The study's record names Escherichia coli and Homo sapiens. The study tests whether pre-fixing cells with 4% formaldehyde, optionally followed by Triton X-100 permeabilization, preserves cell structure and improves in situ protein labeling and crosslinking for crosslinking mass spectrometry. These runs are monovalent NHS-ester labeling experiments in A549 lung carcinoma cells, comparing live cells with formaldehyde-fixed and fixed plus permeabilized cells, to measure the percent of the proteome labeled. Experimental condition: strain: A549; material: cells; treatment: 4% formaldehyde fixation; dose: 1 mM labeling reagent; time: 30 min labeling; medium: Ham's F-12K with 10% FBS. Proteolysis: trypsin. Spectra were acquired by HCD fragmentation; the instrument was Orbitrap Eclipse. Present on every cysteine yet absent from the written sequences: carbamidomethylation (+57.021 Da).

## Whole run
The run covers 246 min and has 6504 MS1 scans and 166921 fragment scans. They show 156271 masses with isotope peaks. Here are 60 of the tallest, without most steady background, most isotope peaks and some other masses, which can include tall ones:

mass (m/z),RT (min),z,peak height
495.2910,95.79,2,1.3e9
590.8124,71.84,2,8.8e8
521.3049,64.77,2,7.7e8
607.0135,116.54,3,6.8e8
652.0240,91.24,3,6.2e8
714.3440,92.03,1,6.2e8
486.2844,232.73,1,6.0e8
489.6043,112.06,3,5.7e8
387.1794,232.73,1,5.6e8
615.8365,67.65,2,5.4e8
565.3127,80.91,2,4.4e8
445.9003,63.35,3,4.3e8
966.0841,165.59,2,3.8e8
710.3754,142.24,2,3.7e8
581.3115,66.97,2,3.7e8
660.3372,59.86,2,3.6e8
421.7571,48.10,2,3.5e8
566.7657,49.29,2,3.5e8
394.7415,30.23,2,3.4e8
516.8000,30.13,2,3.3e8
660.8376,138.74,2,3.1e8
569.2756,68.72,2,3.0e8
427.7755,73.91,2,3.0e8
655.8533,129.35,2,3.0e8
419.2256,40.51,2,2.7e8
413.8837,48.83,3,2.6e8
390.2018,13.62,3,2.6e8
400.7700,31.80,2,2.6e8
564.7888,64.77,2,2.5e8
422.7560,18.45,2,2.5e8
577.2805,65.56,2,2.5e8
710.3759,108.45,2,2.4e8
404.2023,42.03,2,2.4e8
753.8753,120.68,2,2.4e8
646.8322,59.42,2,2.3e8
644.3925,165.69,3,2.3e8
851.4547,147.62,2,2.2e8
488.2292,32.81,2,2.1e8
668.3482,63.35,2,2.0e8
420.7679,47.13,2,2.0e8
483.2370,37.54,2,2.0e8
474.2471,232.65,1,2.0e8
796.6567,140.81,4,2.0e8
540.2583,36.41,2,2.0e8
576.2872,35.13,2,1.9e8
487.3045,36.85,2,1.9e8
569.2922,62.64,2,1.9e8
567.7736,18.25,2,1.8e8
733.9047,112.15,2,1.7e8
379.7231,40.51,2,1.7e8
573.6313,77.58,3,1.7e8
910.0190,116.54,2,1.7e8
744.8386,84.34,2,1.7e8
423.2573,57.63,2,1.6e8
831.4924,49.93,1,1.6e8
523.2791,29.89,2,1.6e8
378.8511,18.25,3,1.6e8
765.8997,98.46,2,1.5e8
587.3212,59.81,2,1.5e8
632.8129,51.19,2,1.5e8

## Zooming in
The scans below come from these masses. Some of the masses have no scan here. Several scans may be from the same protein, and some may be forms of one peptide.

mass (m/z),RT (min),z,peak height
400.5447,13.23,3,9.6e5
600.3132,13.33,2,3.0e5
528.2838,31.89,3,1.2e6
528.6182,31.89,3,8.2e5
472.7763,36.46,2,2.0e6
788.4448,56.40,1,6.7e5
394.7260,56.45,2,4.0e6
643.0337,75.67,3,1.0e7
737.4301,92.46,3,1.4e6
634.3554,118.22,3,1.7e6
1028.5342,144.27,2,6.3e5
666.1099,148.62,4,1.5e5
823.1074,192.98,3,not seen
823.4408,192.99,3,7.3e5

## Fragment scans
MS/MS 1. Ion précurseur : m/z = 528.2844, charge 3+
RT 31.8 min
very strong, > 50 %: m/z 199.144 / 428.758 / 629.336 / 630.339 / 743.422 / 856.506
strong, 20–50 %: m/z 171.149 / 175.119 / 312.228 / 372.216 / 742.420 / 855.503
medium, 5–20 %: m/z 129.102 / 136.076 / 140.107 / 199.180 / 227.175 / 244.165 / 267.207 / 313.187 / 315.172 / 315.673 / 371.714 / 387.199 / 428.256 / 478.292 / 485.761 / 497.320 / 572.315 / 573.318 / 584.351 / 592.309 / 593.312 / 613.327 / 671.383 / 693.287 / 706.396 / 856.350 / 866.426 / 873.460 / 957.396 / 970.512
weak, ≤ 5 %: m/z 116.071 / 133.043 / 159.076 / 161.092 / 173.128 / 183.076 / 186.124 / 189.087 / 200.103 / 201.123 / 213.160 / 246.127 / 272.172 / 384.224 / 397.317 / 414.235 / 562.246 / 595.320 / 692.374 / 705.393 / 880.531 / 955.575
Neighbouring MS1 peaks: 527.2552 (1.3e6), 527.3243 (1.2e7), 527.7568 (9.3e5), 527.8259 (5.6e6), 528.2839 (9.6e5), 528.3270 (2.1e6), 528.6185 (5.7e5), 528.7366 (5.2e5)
Annotated peaks:
mz,ion
129.102,y_1-H2O
183.076,b_2-NH3
200.103,b_2
244.165,y_2
371.714,y_7²⁺
384.224,b_3
485.761,y_9²⁺
497.320,y_4
584.351,y_5
595.320,b_5-H2O
613.327,b_5
671.383,y_6
692.374,y_12²⁺
742.420,y_7
873.460,y_8
970.512,y_9
Candidate: AQK(prop)QTPMASSPRPK (0.40)

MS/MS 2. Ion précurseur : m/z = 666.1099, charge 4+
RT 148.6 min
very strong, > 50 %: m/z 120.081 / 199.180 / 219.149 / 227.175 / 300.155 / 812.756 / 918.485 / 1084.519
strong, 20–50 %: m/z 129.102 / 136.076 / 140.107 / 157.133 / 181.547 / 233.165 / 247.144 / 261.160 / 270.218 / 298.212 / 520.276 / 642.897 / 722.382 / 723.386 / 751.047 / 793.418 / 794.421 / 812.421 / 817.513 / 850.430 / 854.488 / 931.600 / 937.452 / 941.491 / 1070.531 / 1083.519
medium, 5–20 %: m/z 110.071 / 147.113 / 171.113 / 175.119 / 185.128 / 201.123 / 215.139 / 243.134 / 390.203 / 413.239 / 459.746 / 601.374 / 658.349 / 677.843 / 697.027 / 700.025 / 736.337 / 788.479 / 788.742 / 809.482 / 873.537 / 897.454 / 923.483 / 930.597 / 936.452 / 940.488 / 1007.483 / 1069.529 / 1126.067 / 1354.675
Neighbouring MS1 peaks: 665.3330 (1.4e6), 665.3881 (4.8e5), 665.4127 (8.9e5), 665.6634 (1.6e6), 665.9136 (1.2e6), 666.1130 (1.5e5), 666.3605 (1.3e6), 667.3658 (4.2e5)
Annotated peaks:
mz,ion
110.071,imm H
120.081,imm F
129.102,y_1-H2O
136.076,imm Y
147.113,y_1
199.180,a_2
227.175,b_2
270.218,a_3
298.212,b_3
520.276,y_4
677.843,y_11²⁺
751.047,y_18³⁺
788.742,y_19³⁺
812.421,y_20³⁺
812.756,y_20³⁺ M+1
923.483,y_15²⁺
1007.483,y_8
1126.067,y_18²⁺
1354.675,y_11
Candidate: LLALYNQGHIK(prop)PHIDSVWPFEK (0.35)

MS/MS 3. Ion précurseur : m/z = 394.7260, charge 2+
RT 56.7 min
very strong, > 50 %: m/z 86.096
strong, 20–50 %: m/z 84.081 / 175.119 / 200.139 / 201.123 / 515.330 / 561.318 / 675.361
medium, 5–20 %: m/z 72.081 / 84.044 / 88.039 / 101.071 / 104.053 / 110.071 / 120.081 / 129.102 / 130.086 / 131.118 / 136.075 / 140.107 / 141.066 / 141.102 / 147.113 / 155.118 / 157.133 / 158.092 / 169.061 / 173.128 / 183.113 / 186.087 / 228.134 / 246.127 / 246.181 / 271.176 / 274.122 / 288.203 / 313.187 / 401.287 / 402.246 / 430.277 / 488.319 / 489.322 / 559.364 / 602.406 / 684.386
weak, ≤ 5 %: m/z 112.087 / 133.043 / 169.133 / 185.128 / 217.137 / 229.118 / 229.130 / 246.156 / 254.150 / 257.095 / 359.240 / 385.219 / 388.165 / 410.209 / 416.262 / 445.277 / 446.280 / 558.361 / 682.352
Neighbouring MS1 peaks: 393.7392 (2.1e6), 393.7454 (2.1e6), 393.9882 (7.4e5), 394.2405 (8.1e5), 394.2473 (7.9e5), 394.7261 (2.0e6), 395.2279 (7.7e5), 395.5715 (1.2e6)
Annotated peaks:
mz,ion
86.096,imm L/I
104.053,imm M
112.087,imm R-NH3
158.092,y_1-NH3
175.119,y_1
200.139,a_2
228.134,b_2
229.130,y_2-NH3
246.156,y_2
359.240,y_3
430.277,y_4
561.318,y_5
Candidate: NLMALAR (0.98)

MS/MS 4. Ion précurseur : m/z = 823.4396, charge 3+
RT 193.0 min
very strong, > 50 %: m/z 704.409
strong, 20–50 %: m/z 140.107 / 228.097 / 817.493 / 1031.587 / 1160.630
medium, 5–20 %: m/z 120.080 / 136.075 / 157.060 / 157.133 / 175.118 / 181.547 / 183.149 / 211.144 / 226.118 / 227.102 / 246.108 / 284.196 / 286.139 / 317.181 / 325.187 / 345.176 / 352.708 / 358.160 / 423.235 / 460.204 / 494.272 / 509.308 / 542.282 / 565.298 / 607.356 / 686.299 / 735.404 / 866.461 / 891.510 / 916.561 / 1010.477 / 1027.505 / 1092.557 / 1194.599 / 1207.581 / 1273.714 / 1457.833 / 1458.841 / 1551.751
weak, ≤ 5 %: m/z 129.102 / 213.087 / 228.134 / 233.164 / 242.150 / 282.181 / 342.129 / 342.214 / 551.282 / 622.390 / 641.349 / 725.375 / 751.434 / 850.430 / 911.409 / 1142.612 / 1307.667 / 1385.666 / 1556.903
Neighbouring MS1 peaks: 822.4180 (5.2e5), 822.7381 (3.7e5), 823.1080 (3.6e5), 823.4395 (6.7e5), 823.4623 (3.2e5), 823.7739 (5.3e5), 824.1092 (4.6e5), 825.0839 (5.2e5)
Annotated peaks:
mz,ion
120.080,imm F
157.060,b_2-H2O
175.118,y_1
183.149,internal-LP-CO
211.144,internal-LP
213.087,internal-DP
226.118,internal-PQ
227.102,internal-PE
228.097,b_3-H2O
228.134,internal-QV
246.108,b_3
282.181,internal-PLA
284.196,internal-VK(prop)
286.139,internal-AVD
317.181,a_4
325.187,internal-PQV
342.129,internal-DPE
345.176,b_4
352.708,y_6²⁺
358.160,internal-LED
423.235,y_3
460.204,b_5
494.272,y_4
509.308,internal-PQVK(prop)
542.282,internal-K(prop)LED
551.282,internal-PEPQV
607.356,y_5
622.390,internal-PQVK(prop)L
686.299,b_7
704.409,y_6
735.404,internal-PEPQVK(prop)
751.434,internal-PQVK(prop)LE
817.493,y_7
891.510,y_15²⁺
911.409,b_9
916.561,y_8
1010.477,b_10
1031.587,y_9
1142.612,y_10-H2O
1160.630,y_10
1194.599,b_11
1273.714,y_11
1457.833,y_12
1458.841,y_12 M+1
1551.751,b_14
1556.903,y_13
Candidate: SSAVDPEPQVK(prop)LEDVLPLAFTR isolated at M+1 (0.90)

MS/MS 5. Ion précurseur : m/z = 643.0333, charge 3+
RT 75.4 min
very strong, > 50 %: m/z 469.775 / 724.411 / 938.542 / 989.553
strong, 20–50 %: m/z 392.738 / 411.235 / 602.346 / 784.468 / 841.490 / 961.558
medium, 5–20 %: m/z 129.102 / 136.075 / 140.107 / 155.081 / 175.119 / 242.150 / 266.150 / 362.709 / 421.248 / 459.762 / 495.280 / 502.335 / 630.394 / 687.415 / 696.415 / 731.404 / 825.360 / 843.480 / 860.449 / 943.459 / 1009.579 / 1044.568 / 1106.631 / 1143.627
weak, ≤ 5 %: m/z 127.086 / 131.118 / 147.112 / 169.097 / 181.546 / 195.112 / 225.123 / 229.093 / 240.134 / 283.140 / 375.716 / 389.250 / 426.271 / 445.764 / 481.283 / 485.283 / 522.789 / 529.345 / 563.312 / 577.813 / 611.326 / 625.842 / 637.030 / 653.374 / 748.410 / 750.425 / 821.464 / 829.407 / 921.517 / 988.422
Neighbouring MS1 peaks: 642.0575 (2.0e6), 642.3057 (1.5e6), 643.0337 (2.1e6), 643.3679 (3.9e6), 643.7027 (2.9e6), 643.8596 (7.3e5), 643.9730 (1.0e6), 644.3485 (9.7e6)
Annotated peaks:
mz,ion
127.086,internal-PG-CO
155.081,internal-PG
169.097,internal-PA
175.119,y_1
195.112,internal-PP
225.123,b_2-NH3
240.134,internal-PAA
242.150,b_2
266.150,internal-APP
283.140,internal-PGQ
362.709,b_7²⁺
389.250,y_3
392.738,y_7²⁺
411.235,b_8²⁺
421.248,y_8²⁺
459.762,b_9²⁺
469.775,y_9²⁺
485.283,b_4
495.280,b_10²⁺
502.335,y_4
563.312,b_12-H2O²⁺
602.346,y_12²⁺
630.394,y_5
637.030,precursor-H2O³⁺
653.374,b_6
687.415,y_6
696.415,a_7
724.411,b_7
784.468,y_7
821.464,b_8
841.490,y_8
843.480,y_17²⁺
921.517,y_9-NH3
938.542,y_9
961.558,a_10
989.553,b_10
1009.579,y_10
1106.631,y_11
1143.627,b_12
Candidate: LQSRPAAPPAPGPGQLTLR (0.99)

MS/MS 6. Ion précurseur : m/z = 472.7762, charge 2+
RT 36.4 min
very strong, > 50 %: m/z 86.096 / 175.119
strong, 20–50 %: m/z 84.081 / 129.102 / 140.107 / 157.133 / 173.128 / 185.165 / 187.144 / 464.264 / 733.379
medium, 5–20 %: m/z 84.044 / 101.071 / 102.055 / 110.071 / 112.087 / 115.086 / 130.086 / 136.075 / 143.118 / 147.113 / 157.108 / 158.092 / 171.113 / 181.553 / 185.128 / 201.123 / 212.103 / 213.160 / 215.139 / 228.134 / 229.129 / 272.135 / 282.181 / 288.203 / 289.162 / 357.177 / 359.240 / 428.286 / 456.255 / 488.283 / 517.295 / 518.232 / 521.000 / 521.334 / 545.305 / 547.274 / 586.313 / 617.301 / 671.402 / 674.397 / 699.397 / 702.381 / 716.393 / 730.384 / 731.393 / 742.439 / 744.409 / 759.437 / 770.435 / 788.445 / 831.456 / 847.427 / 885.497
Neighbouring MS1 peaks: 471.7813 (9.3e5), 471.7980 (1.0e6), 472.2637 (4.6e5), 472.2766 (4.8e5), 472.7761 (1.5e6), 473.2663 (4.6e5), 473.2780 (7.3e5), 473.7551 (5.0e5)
Annotated peaks:
mz,ion
86.096,imm L/I
112.087,imm R-NH3
157.108,y_1-H2O
158.092,y_1-NH3
175.119,y_1
229.129,y_2-NH3
359.240,y_3
464.264,precursor-NH3²⁺
586.313,b_5
671.402,a_6
674.397,y_6
699.397,b_6
742.439,a_7
770.435,b_7
788.445,y_7
Candidate: RNLMALAR (0.99)

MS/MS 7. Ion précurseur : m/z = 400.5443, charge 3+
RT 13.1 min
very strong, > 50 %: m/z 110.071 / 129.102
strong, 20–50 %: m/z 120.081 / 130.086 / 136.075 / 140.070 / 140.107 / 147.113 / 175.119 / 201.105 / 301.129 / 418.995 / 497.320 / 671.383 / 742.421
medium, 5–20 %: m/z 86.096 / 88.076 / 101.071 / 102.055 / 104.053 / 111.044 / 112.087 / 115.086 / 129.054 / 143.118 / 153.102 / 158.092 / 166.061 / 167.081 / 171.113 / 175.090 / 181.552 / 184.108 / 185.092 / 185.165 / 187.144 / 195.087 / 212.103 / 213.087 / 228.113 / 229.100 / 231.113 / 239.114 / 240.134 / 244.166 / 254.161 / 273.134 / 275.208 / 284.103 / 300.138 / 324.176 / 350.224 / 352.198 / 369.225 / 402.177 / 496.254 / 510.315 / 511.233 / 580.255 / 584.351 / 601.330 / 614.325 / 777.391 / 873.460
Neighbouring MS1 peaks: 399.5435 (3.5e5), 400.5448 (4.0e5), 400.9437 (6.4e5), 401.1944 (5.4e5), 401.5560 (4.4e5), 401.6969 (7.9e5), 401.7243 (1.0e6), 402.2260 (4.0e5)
Annotated peaks:
mz,ion
101.071,a_1
104.053,imm M
112.087,imm R-NH3
129.102,y_1-H2O
130.086,y_1-NH3
147.113,y_1
212.103,b_2-H2O
213.087,b_2-NH3
244.166,y_2
300.138,internal-PMA
324.176,y_9³⁺
497.320,y_4
511.233,b_5-H2O
584.351,y_5
671.383,y_6
742.421,y_7
873.460,y_8
Candidate: QTPMASSPRPK (0.99)

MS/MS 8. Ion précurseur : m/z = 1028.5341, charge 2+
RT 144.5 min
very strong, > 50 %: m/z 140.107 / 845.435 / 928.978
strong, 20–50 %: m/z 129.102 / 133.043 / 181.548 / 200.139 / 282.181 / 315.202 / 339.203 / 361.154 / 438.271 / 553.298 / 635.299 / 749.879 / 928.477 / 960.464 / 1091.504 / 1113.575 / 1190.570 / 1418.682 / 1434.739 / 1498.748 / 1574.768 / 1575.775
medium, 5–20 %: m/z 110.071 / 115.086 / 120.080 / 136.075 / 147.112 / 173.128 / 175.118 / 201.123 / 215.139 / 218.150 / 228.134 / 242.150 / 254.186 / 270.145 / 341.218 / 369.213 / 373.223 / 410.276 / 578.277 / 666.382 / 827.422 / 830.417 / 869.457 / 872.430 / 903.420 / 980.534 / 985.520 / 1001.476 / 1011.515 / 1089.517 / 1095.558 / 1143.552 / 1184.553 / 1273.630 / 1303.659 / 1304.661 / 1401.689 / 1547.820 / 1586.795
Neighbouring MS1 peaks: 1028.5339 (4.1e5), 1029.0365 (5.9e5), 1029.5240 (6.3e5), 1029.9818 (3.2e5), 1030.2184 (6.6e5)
Annotated peaks:
mz,ion
129.102,y_1-H2O
147.112,y_1
173.128,a_2
200.139,y_2-H2O
201.123,b_2
218.150,y_2
228.134,internal-LGG
339.203,internal-PK(prop)G
341.218,internal-K(prop)GV
369.213,internal-SPK(prop)
438.271,internal-PK(prop)GV
553.298,internal-PK(prop)GVD
578.277,y_6
635.299,y_7
666.382,internal-PK(prop)GVDI
827.422,y_9-H2O
845.435,y_9
928.477,y_18²⁺
928.978,y_18²⁺ M+1
960.464,y_10
1091.504,y_11
1190.570,y_12
1303.659,y_13
1304.661,y_13 M+1
1418.682,y_14
1574.768,y_16
1575.775,y_16 M+1
Candidate: ISPK(prop)GVDIVMDPLGGSDTAK (0.90)

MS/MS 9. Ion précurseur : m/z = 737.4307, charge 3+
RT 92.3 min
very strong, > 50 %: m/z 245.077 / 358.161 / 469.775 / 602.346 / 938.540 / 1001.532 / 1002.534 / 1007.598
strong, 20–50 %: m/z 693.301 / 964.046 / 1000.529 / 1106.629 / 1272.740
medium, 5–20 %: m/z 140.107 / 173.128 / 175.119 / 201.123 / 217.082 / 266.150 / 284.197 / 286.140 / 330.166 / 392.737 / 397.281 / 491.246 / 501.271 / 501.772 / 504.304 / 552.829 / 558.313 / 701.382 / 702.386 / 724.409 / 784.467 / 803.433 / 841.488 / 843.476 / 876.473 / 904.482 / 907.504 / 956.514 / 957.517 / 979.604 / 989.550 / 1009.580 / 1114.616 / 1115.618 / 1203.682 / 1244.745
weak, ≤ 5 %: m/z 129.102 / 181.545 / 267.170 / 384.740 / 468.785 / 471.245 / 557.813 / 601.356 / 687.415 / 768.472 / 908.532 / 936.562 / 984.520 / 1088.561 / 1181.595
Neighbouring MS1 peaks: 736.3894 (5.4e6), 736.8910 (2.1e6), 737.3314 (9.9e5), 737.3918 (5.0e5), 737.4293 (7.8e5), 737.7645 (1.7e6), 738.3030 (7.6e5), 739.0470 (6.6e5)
Compared with scan 5, this peptide measures about 283.19 Da heavier. The peaks in common include that scan's y_7²⁺, y_8, y_9, y_9²⁺, y_10, y_11, y_12²⁺ and y_17²⁺. Moved by the same mass, divided by the ion's charge: that scan's b_4 to 768.472 (b_6 here), b_6 to 936.562 (b_8 here), b_7 to 1007.598 (b_9 here), b_7²⁺ to 504.304 (b_9²⁺ here), b_8²⁺ to 552.829 (b_10²⁺ here).
Annotated peaks:
mz,ion
175.119,y_1
266.150,internal-APP
267.170,b_2-NH3
284.197,b_2
384.740,b_6²⁺
392.737,y_7²⁺
397.281,b_3
468.785,b_8²⁺
469.775,y_9²⁺
504.304,b_9²⁺
552.829,b_10²⁺
601.356,b_11²⁺
602.346,y_12²⁺
687.415,y_6
768.472,b_6
784.467,y_7
841.488,y_8
843.476,y_17²⁺
907.504,y_18²⁺
936.562,b_8
938.540,y_9
964.046,y_19²⁺
979.604,a_9
1007.598,b_9
1009.580,y_10
1106.629,y_11
1203.682,y_12
1244.745,a_12
1272.740,b_12
Candidate: VK(prop)LQSRPAAPPAPGPGQLTLR (0.85)

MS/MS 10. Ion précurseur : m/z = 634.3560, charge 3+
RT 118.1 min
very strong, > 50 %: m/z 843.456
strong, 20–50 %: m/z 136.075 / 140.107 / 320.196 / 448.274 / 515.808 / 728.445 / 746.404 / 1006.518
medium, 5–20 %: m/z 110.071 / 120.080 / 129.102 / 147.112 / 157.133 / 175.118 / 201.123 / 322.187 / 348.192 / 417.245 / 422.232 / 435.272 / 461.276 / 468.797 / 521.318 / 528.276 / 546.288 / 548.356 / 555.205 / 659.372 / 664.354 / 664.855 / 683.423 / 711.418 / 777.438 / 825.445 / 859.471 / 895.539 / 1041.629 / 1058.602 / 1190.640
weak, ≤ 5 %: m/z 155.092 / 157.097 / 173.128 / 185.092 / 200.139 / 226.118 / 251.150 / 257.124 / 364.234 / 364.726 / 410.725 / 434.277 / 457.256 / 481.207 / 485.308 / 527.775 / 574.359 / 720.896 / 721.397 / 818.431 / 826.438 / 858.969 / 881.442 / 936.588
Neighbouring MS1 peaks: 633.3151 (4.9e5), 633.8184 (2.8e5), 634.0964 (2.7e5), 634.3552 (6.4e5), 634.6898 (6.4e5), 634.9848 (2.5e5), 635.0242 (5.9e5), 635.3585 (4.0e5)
Annotated peaks:
mz,ion
110.071,imm H
136.075,imm Y
157.097,internal-PS-CO
157.133,a_1
173.128,internal-SL-CO
175.118,y_1
185.092,internal-PS
201.123,internal-SL
251.150,internal-IH
320.196,a_2
322.187,internal-HK(prop)
348.192,b_2
364.234,internal-IIH
417.245,y_3
422.232,y_7²⁺
435.272,internal-IHK(prop)
448.274,b_6²⁺
461.276,b_3
528.276,y_4-H2O
546.288,y_4
548.356,internal-IIHK(prop)
574.359,b_4
659.372,y_5
664.354,y_10²⁺
664.855,y_10²⁺ M+1
683.423,a_5
711.418,b_5
720.896,y_11²⁺
721.397,y_11²⁺ M+1
746.404,y_6
777.438,y_12²⁺
825.445,y_7-H2O
826.438,y_7-NH3
843.456,y_7
858.969,y_13²⁺
859.471,y_13²⁺ M+1
895.539,b_6
1006.518,y_8
1058.602,b_7
1190.640,y_9
Candidate: K(prop)YIIHK(prop)YPSLELER (0.80) or (prop)-KYIIHK(prop)YPSLELER (0.10)
The peaks do not settle the modification site.

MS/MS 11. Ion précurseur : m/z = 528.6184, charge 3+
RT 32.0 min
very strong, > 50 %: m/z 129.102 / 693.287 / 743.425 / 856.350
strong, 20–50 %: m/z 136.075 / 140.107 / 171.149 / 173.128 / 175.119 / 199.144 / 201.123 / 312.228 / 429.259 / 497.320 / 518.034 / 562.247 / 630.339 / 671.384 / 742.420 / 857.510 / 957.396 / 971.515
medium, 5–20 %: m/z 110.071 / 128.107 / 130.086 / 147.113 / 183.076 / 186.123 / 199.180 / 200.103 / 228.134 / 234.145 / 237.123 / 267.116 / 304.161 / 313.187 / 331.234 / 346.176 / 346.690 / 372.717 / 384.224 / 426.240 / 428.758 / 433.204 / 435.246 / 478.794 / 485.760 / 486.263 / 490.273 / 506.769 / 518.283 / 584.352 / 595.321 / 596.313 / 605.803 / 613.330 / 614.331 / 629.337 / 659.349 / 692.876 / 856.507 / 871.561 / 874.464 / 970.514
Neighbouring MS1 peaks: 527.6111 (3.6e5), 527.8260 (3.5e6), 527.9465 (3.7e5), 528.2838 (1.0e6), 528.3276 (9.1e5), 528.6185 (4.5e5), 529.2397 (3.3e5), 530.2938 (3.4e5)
Annotated peaks:
mz,ion
129.102,y_1-H2O
130.086,y_1-NH3
147.113,y_1
183.076,b_2-NH3
200.103,b_2
346.690,b_6-H2O²⁺
384.224,b_3
485.760,y_9²⁺
486.263,y_9²⁺ M+1
497.320,y_4
584.352,y_5
595.321,b_5-H2O
613.330,b_5
614.331,b_5 M+1
671.384,y_6
742.420,y_7
743.425,y_7 M+1
970.514,y_9
971.515,y_9 M+1
Candidate: AQK(prop)QTPMASSPRPK isolated at M+1 (0.90)

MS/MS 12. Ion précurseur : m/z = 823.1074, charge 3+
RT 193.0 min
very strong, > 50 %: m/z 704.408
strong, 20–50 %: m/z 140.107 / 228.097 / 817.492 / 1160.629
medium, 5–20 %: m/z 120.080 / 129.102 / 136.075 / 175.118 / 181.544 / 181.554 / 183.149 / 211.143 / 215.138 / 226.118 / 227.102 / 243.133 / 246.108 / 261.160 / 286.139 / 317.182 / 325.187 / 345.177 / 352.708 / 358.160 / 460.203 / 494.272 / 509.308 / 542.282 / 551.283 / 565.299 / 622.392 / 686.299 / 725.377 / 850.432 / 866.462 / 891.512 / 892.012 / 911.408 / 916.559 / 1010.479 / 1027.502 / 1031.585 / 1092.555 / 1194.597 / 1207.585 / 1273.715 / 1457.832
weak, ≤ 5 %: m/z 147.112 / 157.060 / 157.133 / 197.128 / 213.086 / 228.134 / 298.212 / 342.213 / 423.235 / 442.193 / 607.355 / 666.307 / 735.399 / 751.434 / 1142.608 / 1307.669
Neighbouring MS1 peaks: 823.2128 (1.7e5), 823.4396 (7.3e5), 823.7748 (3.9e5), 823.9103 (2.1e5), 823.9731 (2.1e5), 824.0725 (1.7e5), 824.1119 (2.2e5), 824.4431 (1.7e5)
Annotated peaks:
mz,ion
120.080,imm F
157.060,b_2-H2O
175.118,y_1
183.149,internal-LP-CO
211.143,internal-LP
213.086,internal-DP
215.138,internal-LE-CO
226.118,internal-PQ
227.102,internal-PE
228.097,b_3-H2O
228.134,internal-QV
243.133,internal-LE
246.108,b_3
286.139,internal-AVD
298.212,internal-K(prop)L
317.182,a_4
325.187,internal-PQV
345.177,b_4
352.708,y_6²⁺
358.160,internal-LED
423.235,y_3
442.193,b_5-H2O
460.203,b_5
494.272,y_4
509.308,internal-PQVK(prop)
542.282,internal-K(prop)LED
551.283,internal-PEPQV
607.355,y_5
622.392,internal-PQVK(prop)L
686.299,b_7
704.408,y_6
735.399,internal-PEPQVK(prop)
751.434,internal-PQVK(prop)LE
817.492,y_7
891.512,y_15²⁺
892.012,y_15²⁺ M+1
911.408,b_9
916.559,y_8
1010.479,b_10
1031.585,y_9
1160.629,y_10
1194.597,b_11
1273.715,y_11
1457.832,y_12
Candidate: SSAVDPEPQVK(prop)LEDVLPLAFTR (0.90)

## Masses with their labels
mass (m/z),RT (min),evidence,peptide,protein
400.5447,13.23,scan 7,QTPMASSPRPK,HP1BP3
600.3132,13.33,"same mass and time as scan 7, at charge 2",QTPMASSPRPK,HP1BP3
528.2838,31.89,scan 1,AQK(prop)QTPMASSPRPK (only a guess),"HP1BP3, if the peptide is right"
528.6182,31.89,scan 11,AQK(prop)QTPMASSPRPK isolated at M+1,HP1BP3
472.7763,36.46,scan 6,RNLMALAR,VAT1
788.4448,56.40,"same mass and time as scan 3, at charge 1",NLMALAR,VAT1
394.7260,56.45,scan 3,NLMALAR,VAT1
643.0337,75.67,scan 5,LQSRPAAPPAPGPGQLTLR,VAT1
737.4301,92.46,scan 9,VK(prop)LQSRPAAPPAPGPGQLTLR,VAT1
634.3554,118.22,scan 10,K(prop)YIIHK(prop)YPSLELER (site uncertain),HP1BP3
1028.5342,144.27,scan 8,ISPK(prop)GVDIVMDPLGGSDTAK,VAT1
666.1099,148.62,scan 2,LLALYNQGHIK(prop)PHIDSVWPFEK (only a guess),"VAT1, if the peptide is right"
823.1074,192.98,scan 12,SSAVDPEPQVK(prop)LEDVLPLAFTR,HP1BP3
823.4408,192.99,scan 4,SSAVDPEPQVK(prop)LEDVLPLAFTR isolated at M+1,HP1BP3

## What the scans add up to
- Scans 3, 5, 6, 8 and 9: 5 peptides of Synaptic vesicle membrane protein VAT-1 homolog (VAT1, Q99536). These scans cover residues 62-82, 252-271 and 296-303 of its 393 residues. Scan 2 may belong here too.
- Scans 4, 7, 10, 11 and 12: 4 peptides of Heterochromatin protein 1-binding protein 3 (HP1BP3, Q5SSJ5). These scans cover residues 147-160, 185-198 and 248-269 of its 553 residues. Scan 1 may belong here too.